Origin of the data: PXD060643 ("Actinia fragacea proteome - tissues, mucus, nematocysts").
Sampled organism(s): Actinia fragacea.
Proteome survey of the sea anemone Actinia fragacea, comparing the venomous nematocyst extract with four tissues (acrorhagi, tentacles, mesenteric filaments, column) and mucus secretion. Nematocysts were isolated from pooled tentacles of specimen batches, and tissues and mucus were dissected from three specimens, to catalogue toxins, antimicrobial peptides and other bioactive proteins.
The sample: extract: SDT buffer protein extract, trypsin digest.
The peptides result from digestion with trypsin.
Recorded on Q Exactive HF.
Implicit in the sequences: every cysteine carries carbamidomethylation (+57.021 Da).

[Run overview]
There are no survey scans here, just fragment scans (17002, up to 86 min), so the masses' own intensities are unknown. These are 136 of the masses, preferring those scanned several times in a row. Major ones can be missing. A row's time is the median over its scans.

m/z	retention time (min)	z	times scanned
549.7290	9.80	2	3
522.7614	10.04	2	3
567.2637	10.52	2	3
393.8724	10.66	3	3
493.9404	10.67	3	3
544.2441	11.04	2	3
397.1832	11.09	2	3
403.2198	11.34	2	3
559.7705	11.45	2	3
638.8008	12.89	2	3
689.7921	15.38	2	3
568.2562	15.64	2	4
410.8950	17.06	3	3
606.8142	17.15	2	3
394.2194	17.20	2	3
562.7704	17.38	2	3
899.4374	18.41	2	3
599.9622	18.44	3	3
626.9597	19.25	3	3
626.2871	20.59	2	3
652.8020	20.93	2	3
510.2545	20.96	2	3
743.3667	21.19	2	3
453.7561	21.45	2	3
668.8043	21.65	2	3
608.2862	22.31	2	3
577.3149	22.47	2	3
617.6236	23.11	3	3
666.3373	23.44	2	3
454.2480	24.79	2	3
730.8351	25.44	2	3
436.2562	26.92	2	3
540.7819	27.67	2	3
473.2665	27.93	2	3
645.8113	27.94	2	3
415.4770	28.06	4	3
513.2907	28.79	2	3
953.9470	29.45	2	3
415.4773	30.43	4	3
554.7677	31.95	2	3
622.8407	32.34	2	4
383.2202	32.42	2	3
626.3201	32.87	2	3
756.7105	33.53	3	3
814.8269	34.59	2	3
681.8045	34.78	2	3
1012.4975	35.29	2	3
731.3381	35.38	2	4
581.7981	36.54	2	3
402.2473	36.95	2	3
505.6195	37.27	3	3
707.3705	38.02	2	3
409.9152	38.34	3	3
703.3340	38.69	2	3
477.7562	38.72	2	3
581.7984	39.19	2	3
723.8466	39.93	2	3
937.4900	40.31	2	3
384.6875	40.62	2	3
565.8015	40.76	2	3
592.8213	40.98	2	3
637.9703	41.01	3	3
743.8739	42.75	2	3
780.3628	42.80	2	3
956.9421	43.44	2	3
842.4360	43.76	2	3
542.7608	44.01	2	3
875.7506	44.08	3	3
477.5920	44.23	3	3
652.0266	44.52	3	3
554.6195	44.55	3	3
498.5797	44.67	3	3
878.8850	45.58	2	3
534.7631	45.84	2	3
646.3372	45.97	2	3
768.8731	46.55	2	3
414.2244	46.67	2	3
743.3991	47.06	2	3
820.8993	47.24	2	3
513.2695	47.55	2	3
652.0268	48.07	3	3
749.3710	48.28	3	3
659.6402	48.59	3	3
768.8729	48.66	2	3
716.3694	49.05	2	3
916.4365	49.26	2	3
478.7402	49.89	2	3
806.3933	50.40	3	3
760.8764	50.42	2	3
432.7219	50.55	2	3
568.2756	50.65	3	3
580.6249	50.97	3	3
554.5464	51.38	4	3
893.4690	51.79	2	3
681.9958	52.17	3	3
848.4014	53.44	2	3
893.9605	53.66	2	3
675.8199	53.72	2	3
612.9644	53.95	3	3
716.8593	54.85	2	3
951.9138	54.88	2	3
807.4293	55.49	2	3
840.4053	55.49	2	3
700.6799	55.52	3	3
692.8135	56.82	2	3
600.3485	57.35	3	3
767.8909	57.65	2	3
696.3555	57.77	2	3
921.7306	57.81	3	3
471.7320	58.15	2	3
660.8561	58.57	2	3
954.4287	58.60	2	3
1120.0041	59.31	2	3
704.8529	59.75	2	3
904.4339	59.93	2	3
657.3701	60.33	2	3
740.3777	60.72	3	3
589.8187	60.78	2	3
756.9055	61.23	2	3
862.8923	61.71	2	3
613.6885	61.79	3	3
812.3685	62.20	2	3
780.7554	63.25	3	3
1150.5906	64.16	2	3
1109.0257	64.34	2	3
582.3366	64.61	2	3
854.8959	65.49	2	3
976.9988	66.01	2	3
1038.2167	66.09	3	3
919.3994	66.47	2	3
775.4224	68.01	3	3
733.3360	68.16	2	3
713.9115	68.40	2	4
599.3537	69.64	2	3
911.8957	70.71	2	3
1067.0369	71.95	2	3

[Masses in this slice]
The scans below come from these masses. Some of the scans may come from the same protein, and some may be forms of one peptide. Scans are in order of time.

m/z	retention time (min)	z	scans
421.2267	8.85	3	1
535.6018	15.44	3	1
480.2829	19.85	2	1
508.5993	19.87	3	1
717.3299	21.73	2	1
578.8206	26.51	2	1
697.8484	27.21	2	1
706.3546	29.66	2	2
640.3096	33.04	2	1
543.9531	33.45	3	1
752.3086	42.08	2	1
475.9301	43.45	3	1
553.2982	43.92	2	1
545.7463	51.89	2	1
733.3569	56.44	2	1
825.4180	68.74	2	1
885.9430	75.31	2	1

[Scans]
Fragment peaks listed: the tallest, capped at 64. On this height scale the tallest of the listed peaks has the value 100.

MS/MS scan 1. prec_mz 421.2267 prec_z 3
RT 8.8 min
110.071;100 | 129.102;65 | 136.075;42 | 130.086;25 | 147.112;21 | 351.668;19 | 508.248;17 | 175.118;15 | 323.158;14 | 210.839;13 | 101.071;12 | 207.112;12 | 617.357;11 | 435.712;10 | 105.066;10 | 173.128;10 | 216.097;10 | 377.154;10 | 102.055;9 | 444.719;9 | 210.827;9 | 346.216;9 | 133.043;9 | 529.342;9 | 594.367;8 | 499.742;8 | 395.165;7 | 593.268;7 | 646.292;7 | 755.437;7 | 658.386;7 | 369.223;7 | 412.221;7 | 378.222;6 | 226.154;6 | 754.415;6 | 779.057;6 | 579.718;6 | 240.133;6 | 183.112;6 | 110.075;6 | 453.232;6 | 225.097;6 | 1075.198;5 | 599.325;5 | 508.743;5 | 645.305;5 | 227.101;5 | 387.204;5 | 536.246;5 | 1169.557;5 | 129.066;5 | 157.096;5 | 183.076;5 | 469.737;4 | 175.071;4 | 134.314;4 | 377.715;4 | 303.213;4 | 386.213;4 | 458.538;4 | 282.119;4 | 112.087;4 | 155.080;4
First choice: HQEIHGVSQVK
Chance of being right: 0.99
Ions assigned:
110.071,imm(H)
129.102,y1-H2O
130.086,y1-NH3
147.112,y1
351.668,b6²⁺
508.248,b4
323.158,b5²⁺
101.071,imm(Q)
617.357,y6
435.712,b8-H2O²⁺
377.154,b3-H2O
102.055,imm(E)
444.719,b8²⁺
499.742,b9-H2O²⁺
395.165,b3
754.415,y7
508.743,b9²⁺
645.305,b5
377.715,y7²⁺

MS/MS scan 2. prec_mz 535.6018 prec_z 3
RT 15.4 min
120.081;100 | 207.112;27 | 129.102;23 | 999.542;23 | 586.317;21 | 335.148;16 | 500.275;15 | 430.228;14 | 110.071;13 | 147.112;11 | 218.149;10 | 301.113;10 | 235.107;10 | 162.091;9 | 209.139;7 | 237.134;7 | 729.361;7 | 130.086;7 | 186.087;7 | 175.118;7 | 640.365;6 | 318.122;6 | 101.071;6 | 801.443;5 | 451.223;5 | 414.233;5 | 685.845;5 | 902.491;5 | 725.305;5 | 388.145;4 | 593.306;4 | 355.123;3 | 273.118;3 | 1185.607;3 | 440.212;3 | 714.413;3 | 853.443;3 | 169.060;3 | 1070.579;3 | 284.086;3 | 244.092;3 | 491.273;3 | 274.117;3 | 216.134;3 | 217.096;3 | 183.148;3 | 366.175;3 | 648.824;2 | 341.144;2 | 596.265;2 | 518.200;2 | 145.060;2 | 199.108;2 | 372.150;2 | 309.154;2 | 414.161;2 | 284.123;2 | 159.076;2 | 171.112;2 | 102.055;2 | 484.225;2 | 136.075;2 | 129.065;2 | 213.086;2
First choice: FSGQDAPTSKPENVK
Chance of being right: 0.99
Ions assigned:
120.081,imm(F)
207.112,a2
129.102,y1-H2O
999.542,y9
586.317,y5
500.275,y9²⁺
147.112,y1
301.113,internal-GQD
235.107,b2
729.361,y14²⁺
130.086,y1-NH3
186.087,internal-GQ
101.071,imm(Q)
801.443,y7
414.233,internal-PTSK
685.845,y13²⁺
902.491,y8
388.145,internal-SGQD
593.306,y11²⁺
273.118,internal-SGQ
1185.607,y11
440.212,internal-PENV
714.413,y6
1070.579,y10
244.092,internal-QD
491.273,y9-H2O²⁺
274.117,b3-H2O
216.134,internal-SK
217.096,b2-H2O
648.824,y12-NH3²⁺
341.144,internal-PEN
145.060,internal-SG
199.108,internal-PT
372.150,internal-GQDA
284.123,internal-DAP
171.112,internal-PT-CO
102.055,imm(E)

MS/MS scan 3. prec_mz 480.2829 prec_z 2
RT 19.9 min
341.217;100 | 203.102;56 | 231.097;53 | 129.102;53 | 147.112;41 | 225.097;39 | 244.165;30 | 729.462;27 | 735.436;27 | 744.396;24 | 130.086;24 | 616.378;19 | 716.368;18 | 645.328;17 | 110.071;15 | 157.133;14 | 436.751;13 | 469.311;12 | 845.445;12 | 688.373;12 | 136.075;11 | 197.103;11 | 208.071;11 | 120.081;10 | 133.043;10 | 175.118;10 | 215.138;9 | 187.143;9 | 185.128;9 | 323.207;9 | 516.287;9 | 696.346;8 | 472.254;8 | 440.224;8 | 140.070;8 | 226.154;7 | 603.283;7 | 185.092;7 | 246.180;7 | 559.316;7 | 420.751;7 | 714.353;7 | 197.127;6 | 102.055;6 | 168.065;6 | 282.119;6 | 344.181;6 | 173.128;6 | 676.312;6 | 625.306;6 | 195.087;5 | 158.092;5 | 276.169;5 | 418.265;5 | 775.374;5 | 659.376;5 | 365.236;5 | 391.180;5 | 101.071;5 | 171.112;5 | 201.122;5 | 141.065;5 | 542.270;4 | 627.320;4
First choice: TEIFKPPK
Chance of being right: 0.99
Ions assigned:
341.217,y3
203.102,a2
231.097,b2
129.102,y1-H2O
147.112,y1
244.165,y2
729.462,y6
130.086,y1-NH3
616.378,y5
469.311,y4
120.081,imm(F)
323.207,y3-H2O
226.154,y2-H2O
420.751,y7-H2O²⁺
102.055,imm(E)
344.181,b3
276.169,internal-FK
365.236,y6²⁺

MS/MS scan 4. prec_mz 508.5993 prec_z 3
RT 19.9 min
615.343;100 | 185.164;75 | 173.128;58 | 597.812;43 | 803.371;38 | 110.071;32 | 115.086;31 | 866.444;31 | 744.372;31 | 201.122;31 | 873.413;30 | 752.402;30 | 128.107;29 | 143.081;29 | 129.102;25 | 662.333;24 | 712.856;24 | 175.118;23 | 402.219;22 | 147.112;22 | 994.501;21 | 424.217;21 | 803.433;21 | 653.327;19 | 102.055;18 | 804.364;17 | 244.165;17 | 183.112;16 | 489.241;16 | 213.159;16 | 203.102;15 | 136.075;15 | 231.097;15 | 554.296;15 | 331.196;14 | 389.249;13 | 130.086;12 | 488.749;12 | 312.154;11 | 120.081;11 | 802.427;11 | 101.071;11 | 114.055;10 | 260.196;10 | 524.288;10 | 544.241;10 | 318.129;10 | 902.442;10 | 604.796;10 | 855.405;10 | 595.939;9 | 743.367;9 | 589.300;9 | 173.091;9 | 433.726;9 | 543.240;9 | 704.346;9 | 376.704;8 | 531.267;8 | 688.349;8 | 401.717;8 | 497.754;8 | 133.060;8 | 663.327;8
First choice: VTESLQNHPETIR
Chance of being right: 0.99
Ions assigned:
615.343,y5
173.128,a2
597.812,y10²⁺
110.071,imm(H)
866.444,y7
201.122,b2
752.402,y6
662.333,y11²⁺
712.856,y12²⁺
175.118,y1
994.501,y8
653.327,y11-H2O²⁺
102.055,imm(E)
183.112,b2-H2O
489.241,y8-NH3²⁺
203.102,internal-TE-CO
231.097,internal-TE
554.296,y9²⁺
389.249,y3
488.749,y8-H2O²⁺
312.154,b3-H2O
101.071,imm(Q)
318.129,internal-TES
589.300,y10-NH3²⁺
433.726,y7²⁺
704.346,y12-NH3²⁺
376.704,y6²⁺
497.754,y8²⁺

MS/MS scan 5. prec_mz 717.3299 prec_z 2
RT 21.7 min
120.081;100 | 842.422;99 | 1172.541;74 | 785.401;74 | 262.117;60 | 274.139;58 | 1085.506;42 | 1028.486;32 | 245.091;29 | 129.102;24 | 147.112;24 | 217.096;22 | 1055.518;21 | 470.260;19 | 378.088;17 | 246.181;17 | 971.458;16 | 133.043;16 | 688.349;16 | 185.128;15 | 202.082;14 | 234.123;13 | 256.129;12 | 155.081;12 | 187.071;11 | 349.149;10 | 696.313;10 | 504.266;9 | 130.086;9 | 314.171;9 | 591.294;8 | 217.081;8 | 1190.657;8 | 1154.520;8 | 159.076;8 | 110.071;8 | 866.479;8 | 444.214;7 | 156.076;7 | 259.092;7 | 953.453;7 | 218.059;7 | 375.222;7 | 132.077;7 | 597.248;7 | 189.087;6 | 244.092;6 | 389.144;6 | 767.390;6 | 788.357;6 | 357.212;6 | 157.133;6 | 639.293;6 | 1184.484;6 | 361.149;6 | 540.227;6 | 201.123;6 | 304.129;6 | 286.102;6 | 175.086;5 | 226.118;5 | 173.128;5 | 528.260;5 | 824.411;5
First choice: FNSGGEGPPSEEVK
Chance of being right: 0.99
Ions assigned:
120.081,imm(F)
842.422,y8
1172.541,y12
785.401,y7
262.117,b2
1085.506,y11
1028.486,y10
245.091,b2-NH3
129.102,y1-H2O
147.112,y1
246.181,y2
971.458,y9
688.349,y6
202.082,internal-NS
234.123,a2
155.081,internal-GP
187.071,internal-GE
349.149,b3
504.266,y4
130.086,y1-NH3
591.294,y5
217.081,internal-SE
1154.520,y12-H2O
159.076,internal-GE-CO
259.092,internal-EE
953.453,y9-H2O
375.222,y3
189.087,internal-SE-CO
244.092,internal-GGE
389.144,b4-NH3
767.390,y7-H2O
357.212,y3-H2O
639.293,internal-PPSEEV
540.227,internal-PPSEE
824.411,y8-H2O

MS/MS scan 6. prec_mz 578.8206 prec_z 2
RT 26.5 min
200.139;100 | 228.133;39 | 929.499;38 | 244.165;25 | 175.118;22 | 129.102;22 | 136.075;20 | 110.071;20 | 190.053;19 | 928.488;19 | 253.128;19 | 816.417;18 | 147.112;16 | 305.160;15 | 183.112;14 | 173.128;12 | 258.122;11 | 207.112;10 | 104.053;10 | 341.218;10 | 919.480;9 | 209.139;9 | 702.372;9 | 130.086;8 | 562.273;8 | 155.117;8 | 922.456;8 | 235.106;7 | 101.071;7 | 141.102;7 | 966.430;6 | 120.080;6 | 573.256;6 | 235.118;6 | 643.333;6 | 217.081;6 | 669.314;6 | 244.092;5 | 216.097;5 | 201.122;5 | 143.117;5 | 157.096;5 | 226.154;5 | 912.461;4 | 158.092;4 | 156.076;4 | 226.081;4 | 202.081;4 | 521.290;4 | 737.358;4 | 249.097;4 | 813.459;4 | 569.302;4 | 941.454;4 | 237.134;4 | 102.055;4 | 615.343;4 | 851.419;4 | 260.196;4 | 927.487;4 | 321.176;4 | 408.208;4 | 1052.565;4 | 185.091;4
First choice: NILNSGSQVPK
Chance of being right: 0.99
Ions assigned:
200.139,a2
228.133,b2
929.499,y9
244.165,y2
129.102,y1-H2O
816.417,y8
147.112,y1
341.218,b3
702.372,y7
130.086,y1-NH3
101.071,imm(Q)
669.314,b7-NH3
226.154,y2-H2O
615.343,y6

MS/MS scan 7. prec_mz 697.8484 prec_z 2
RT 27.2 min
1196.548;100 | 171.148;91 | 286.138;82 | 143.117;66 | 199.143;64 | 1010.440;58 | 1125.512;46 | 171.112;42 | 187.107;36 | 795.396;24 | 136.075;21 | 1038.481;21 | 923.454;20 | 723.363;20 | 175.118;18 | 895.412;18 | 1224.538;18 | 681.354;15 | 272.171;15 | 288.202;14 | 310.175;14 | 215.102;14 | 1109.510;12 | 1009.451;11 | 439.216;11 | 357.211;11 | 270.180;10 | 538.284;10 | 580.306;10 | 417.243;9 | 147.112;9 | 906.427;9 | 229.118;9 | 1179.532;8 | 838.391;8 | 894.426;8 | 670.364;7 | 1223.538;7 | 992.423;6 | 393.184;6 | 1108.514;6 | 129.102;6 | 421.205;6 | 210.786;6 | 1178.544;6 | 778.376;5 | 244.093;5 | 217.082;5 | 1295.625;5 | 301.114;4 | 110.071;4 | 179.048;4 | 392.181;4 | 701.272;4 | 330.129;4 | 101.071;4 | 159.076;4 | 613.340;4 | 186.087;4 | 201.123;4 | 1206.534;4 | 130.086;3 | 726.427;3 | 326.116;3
First choice: VVASDQNTYELR
Chance of being right: 0.99
Ions assigned:
1196.548,y10
171.148,a2
143.117,internal-VA-CO
199.143,b2
1125.512,y9
171.112,internal-VA
795.396,y6
136.075,imm(Y)
1038.481,y8
923.454,y7
175.118,y1
681.354,y5
288.202,y2
357.211,b4
270.180,b3
580.306,y4
417.243,y3
906.427,y7-NH3
1179.532,y10-NH3
1178.544,y10-H2O
778.376,y6-NH3
244.093,internal-DQ
1295.625,y11
101.071,imm(Q)
159.076,internal-AS

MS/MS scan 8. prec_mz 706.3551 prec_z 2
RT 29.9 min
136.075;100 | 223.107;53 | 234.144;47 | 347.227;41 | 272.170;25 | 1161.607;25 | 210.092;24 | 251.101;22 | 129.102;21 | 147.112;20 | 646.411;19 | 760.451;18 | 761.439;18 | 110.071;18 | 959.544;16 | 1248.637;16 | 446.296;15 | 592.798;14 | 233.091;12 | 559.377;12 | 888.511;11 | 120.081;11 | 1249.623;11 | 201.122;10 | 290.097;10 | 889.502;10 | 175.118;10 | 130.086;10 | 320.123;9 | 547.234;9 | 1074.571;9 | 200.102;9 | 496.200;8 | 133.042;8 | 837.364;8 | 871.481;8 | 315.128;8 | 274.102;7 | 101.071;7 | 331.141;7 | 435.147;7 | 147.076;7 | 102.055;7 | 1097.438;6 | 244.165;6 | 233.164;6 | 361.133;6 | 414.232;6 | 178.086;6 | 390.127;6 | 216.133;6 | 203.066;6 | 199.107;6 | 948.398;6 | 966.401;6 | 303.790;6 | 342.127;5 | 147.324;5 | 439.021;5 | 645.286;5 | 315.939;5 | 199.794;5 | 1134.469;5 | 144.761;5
First choice: YSSDAQNSLVISK
Chance of being right: 0.99
Ions assigned:
136.075,imm(Y)
223.107,a2
234.144,y2
347.227,y3
1161.607,y11
251.101,b2
129.102,y1-H2O
147.112,y1
646.411,y6
760.451,y7
959.544,y9
1248.637,y12
446.296,y4
233.091,b2-H2O
559.377,y5
888.511,y8
201.122,internal-SL
290.097,internal-SSD
130.086,y1-NH3
320.123,b3-H2O
1074.571,y10
200.102,internal-AQ
871.481,y8-NH3
315.128,internal-DAQ
274.102,internal-SDA
101.071,imm(Q)
435.147,b4-H2O
361.133,internal-SSDA
414.232,internal-NSLV
216.133,y2-H2O
203.066,internal-SD
948.398,b9-H2O
966.401,b9

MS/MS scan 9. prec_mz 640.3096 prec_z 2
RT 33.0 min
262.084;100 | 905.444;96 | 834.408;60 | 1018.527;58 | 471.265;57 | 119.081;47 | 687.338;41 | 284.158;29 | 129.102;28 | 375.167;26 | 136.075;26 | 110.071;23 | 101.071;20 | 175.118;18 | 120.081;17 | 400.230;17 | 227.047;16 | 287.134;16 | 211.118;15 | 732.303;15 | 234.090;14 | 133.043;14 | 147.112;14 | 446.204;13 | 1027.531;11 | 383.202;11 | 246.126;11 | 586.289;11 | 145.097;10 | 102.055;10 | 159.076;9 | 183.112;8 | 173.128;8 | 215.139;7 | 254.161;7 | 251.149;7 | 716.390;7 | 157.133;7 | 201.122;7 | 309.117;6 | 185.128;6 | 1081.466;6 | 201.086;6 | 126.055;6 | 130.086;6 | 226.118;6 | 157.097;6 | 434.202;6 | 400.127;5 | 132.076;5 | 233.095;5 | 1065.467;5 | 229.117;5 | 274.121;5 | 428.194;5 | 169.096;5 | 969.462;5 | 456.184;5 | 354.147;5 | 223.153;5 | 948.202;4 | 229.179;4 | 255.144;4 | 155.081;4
First choice: TCIAFTDAPQR
Chance of being right: 0.99
Ions assigned:
262.084,b2
905.444,y8
834.408,y7
1018.527,y9
471.265,y4
687.338,y6
375.167,b3
101.071,imm(Q)
175.118,y1
120.081,imm(F)
400.230,y3
234.090,a2
133.043,imm(C(cam))
446.204,b4
383.202,y3-NH3
246.126,internal-CI-CO
586.289,y5
157.133,internal-IA-CO
185.128,internal-IA
226.118,internal-PQ
274.121,internal-CI
428.194,b4-H2O
169.096,internal-AP

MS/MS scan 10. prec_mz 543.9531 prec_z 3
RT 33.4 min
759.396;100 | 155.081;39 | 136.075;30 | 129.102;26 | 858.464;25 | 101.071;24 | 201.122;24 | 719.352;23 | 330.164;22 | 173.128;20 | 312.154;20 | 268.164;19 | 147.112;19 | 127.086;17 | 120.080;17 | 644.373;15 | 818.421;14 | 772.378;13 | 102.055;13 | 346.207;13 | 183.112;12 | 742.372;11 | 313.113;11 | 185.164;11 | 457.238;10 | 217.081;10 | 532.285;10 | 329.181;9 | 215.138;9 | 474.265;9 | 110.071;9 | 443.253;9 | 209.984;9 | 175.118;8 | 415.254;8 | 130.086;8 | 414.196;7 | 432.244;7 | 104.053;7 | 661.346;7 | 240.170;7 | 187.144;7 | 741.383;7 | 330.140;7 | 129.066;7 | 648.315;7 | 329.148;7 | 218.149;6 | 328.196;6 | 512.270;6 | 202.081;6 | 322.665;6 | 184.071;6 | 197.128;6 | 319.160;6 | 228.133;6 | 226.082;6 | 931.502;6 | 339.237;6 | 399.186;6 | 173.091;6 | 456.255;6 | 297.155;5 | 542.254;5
First choice: no confident match

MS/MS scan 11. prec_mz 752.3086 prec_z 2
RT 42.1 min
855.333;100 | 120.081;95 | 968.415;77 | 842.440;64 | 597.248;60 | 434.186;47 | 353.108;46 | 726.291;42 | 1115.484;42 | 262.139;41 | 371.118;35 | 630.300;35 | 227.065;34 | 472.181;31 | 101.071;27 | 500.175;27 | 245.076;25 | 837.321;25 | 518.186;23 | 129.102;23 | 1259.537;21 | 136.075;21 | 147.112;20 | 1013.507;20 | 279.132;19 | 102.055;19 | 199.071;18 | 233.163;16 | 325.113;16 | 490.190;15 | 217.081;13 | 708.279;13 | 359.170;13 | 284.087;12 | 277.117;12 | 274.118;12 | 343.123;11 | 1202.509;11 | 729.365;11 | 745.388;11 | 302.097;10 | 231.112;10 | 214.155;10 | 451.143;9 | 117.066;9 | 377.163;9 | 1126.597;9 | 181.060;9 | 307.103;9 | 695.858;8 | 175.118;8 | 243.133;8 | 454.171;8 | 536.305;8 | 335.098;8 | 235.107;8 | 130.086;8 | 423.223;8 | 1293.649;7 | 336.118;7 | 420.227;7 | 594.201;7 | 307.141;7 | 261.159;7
First choice: EDGSFIEEYGDDK
Chance of being right: 0.99
Ions assigned:
855.333,y7
120.081,imm(F)
968.415,y8
597.248,y5
434.186,y4
726.291,y6
1115.484,y9
262.139,y2
371.118,b4-H2O
227.065,b2-H2O
245.076,b2
837.321,y7-H2O
518.186,b5-H2O
129.102,y1-H2O
1259.537,y11
136.075,imm(Y)
147.112,y1
102.055,a1
233.163,internal-FI-CO
217.081,a2
708.279,y6-H2O
284.087,b3-H2O
1202.509,y10
302.097,b3
451.143,internal-YGDD
377.163,y3
243.133,internal-IE
235.107,internal-SF
130.086,y1-NH3
336.118,internal-YGD
261.159,internal-FI

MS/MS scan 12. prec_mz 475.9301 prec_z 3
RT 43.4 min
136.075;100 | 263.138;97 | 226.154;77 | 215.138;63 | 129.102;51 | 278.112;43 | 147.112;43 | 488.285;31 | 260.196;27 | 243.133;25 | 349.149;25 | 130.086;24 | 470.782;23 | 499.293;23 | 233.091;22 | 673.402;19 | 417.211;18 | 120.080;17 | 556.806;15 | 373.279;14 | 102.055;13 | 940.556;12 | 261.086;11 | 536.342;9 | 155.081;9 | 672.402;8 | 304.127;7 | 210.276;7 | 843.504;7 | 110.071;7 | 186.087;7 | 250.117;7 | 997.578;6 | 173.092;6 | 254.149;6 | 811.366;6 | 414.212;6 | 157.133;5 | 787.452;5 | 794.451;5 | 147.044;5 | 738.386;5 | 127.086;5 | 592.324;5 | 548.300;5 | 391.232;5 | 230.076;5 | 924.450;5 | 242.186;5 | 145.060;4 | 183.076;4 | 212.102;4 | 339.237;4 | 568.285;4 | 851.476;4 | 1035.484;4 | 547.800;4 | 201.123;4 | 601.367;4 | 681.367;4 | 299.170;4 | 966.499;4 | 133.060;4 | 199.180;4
First choice: LEAN[Deamidated]GPGLHYILK
Chance of being right: 0.99
Ions assigned:
136.075,imm(Y)
215.138,a2
129.102,y1-H2O
147.112,y1
260.196,y2
243.133,b2
130.086,y1-NH3
470.782,y8²⁺
499.293,y9²⁺
673.402,y5
556.806,y10²⁺
373.279,y3
102.055,imm(E)
940.556,y8
536.342,y4
155.081,internal-GP
843.504,y7
110.071,imm(H)
997.578,y9
414.212,internal-LHY
127.086,internal-GP-CO
592.324,y11²⁺
242.186,y2-H2O
212.102,internal-GPG
568.285,internal-PGLHY
1035.484,b10-H2O
681.367,internal-PGLHYI

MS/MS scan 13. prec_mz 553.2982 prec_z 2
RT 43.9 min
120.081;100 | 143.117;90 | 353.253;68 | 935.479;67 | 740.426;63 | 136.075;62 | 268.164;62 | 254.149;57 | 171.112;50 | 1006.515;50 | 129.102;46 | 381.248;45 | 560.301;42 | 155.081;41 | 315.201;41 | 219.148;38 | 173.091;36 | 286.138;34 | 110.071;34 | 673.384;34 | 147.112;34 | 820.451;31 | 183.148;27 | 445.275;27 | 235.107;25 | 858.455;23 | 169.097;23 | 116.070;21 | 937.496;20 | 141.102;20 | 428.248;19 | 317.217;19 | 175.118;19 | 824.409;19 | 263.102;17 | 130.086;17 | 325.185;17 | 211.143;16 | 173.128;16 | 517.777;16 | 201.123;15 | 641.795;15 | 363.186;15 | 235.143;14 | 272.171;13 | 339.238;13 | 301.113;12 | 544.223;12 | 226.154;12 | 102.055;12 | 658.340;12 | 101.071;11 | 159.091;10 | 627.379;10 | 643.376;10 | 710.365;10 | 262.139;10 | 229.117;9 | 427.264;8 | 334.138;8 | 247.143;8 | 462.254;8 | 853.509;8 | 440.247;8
First choice: VADFIDQGLK
Chance of being right: 0.99
Ions assigned:
120.081,imm(F)
143.117,a2
935.479,y8
171.112,b2
1006.515,y9
129.102,y1-H2O
560.301,y5
286.138,b3
673.384,y6
147.112,y1
820.451,y7
445.275,y4
428.248,y4-NH3
317.217,y3
130.086,y1-NH3
301.113,internal-DQG
101.071,imm(Q)
427.264,y4-H2O
334.138,internal-ADF

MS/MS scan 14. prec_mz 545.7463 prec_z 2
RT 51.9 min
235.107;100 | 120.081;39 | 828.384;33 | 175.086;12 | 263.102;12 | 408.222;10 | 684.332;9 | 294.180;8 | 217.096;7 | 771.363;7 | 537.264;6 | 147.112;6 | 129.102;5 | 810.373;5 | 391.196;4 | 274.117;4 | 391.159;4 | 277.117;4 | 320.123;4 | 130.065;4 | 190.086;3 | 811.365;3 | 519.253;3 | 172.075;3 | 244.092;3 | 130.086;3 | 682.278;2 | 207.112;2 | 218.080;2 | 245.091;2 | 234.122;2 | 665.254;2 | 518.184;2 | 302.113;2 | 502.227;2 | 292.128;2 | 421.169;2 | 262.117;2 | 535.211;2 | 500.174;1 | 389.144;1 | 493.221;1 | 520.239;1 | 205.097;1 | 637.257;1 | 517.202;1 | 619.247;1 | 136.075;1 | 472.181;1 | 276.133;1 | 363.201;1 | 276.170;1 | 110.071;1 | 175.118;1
First choice: DFGSFENFK
Chance of being right: 0.99
Ions assigned:
235.107,a2
120.081,imm(F)
828.384,y7
263.102,b2
408.222,y3
684.332,y5
294.180,y2
771.363,y6
537.264,y4
147.112,y1
129.102,y1-H2O
810.373,y7-H2O
391.196,y3-NH3
391.159,internal-FEN
277.117,internal-FE
320.123,b3
811.365,y7-NH3
519.253,y4-H2O
244.092,internal-EN
130.086,y1-NH3
245.091,b2-H2O
234.122,internal-NF-CO
665.254,b6-H2O
302.113,b3-H2O
292.128,a3
421.169,internal-GSFE
262.117,internal-NF
389.144,b4-H2O
520.239,y4-NH3
205.097,internal-FG
276.170,y2-H2O

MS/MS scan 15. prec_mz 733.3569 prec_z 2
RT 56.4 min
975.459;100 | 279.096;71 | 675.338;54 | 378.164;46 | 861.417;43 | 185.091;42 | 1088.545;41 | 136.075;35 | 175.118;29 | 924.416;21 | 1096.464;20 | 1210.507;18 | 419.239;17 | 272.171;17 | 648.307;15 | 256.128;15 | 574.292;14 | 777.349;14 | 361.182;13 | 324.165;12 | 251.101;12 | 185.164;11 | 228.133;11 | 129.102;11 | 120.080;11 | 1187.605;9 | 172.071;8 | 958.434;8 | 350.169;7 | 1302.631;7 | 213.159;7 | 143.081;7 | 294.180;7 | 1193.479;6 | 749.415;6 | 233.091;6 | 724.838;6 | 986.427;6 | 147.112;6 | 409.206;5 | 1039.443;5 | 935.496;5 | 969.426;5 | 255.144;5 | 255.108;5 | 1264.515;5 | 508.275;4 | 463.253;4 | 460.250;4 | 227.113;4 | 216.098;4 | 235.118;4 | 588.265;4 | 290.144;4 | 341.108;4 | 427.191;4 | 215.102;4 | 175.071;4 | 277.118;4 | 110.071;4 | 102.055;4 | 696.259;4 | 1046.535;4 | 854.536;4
First choice: YDVINWTNVADR
Chance of being right: 0.99
Ions assigned:
975.459,y8
279.096,b2
675.338,y6
378.164,b3
861.417,y7
1088.545,y9
136.075,imm(Y)
175.118,y1
574.292,y5
361.182,y3
251.101,a2
185.164,internal-VI-CO
228.133,internal-IN
1187.605,y10
958.434,y8-NH3
350.169,a3
1302.631,y11
213.159,internal-VI
724.838,prec-NH3²⁺
460.250,y4
216.098,internal-TN
588.265,b5-NH3
290.144,y2
215.102,internal-DV

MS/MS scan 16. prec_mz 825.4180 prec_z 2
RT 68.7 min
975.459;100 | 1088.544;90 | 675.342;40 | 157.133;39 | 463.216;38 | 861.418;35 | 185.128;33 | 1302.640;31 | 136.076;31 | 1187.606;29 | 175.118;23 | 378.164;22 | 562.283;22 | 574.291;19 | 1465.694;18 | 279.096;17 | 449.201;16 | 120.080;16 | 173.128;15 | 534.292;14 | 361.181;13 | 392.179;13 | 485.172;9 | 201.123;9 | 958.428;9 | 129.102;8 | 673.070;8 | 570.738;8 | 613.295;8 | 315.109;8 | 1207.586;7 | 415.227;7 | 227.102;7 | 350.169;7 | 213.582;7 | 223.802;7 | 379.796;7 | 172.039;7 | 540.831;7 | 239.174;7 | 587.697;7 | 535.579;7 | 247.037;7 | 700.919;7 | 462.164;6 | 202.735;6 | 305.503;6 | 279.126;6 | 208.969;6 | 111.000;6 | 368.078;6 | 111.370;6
Relative to scan 15, the neutral mass is about 184.12 Da heavier. The peaks in common include that scan's y3, y5, y6, y7, y8, y9, y10 and y11. Shifted by that mass: that scan's b2 to 463.216 (b4 here), b3 to 562.283 (b5 here).
First choice: AIYDVINWTNVADR
Chance of being right: 0.99
Ions assigned:
975.459,y8
1088.544,y9
675.342,y6
157.133,a2
463.216,b4
861.418,y7
185.128,b2
1302.640,y11
136.076,imm(Y)
1187.606,y10
175.118,y1
378.164,internal-YDV
562.283,b5
574.291,y5
1465.694,y12
279.096,internal-YD
534.292,a5
361.181,y3
392.179,internal-IYD
958.428,y8-NH3

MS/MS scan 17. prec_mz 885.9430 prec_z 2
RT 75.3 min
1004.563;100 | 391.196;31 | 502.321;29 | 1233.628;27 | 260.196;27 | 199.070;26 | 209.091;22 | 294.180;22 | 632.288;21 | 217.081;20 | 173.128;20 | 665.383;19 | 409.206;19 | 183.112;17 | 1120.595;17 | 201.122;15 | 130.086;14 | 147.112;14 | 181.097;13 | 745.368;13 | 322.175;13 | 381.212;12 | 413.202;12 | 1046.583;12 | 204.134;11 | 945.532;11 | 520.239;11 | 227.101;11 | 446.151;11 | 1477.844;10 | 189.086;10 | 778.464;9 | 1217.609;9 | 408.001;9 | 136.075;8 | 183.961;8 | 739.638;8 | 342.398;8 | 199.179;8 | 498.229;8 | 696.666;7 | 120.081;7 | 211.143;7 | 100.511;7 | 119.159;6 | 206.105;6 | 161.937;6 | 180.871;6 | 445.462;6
First choice: [Gln->pyro-Glu]-QPLSENDPELYEILK
Chance of being right: 0.99
Ions assigned:
1004.563,y8
391.196,b4-H2O
502.321,y4
1233.628,y10
260.196,y2
199.070,internal-SE-H2O
209.091,b2
294.180,a3
632.288,internal-PELYE
217.081,internal-SE
173.128,internal-LS-CO
665.383,y5
409.206,b4
183.112,internal-LS-H2O
201.122,internal-LS
130.086,y1-NH3
147.112,y1
181.097,a2
745.368,internal-PELYEI
322.175,b3
381.212,a4
520.239,b5-H2O
227.101,internal-PE
446.151,internal-SEND
189.086,internal-SE-CO
778.464,y6
136.075,imm(Y)
211.143,internal-PL

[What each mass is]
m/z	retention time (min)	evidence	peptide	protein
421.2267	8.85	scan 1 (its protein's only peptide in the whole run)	HQEIHGVSQVK	Sperm-associated antigen 8-like (A0A6P8J3J4) (rests on one peptide)
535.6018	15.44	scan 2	FSGQDAPTSKPENVK	Fibronectin type III domain-containing protein-like (A0A6P8GZP3)
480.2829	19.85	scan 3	TEIFKPPK	Fibronectin type III domain-containing protein-like (A0A6P8GZP3)
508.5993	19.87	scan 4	VTESLQNHPETIR	Uncharacterized protein LOC116293538 isoform X1 (A0A6P8HKE0)
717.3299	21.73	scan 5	FNSGGEGPPSEEVK	Fibronectin type III domain-containing protein-like (A0A6P8GZP3)
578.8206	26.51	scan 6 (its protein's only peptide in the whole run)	NILNSGSQVPK	protein-tyrosine-phosphatase (A0A6P8IY58) (rests on one peptide)
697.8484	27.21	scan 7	VVASDQNTYELR	Large ribosomal subunit protein eL22 (A0A6P8IIW2)
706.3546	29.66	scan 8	YSSDAQNSLVISK	Fibronectin type III domain-containing protein-like (A0A6P8GZP3)
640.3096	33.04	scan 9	TCIAFTDAPQR	Fibronectin type III domain-containing protein-like (A0A6P8GZP3)
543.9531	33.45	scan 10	unassigned	-
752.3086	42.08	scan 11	EDGSFIEEYGDDK	Fibronectin type III domain-containing protein-like (A0A6P8GZP3)
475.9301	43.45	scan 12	LEAN[Deamidated]GPGLHYILK	Fibronectin type III domain-containing protein-like (A0A6P8GZP3)
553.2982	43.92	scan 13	VADFIDQGLK	Serine hydroxymethyltransferase (A0A6P8HQA2)
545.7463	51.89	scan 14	DFGSFENFK	Superoxide dismutase (A0A6P8HSS1)
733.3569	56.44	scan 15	YDVINWTNVADR	Superoxide dismutase (A0A6P8HSS1)
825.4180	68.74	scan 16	AIYDVINWTNVADR	Superoxide dismutase (A0A6P8HSS1)
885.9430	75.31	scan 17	[Gln->pyro-Glu]-QPLSENDPELYEILK	Serine hydroxymethyltransferase (A0A6P8HQA2)

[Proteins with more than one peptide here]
- Scans 2, 3, 5, 8, 9, 11 and 12: 7 peptides of Fibronectin type III domain-containing protein-like (LOC116286544, A0A6P8GZP3, Actinia tenebrosa). These scans cover residues 488-500, 532-539, 606-616, 759-771, 830-844, 927-940 and 1255-1267 of its 1283 residues.
- Scans 13 and 17: 2 peptides of Serine hydroxymethyltransferase (LOC116294984, A0A6P8HQA2, Actinia tenebrosa). These scans cover residues 17-31 and 413-422 of its 473 residues.
- Scans 14, 15 and 16: 3 peptides of Superoxide dismutase (LOC116292528, A0A6P8HSS1, Actinia tenebrosa). These scans cover residues 126-134 and 205-218 of its 224 residues.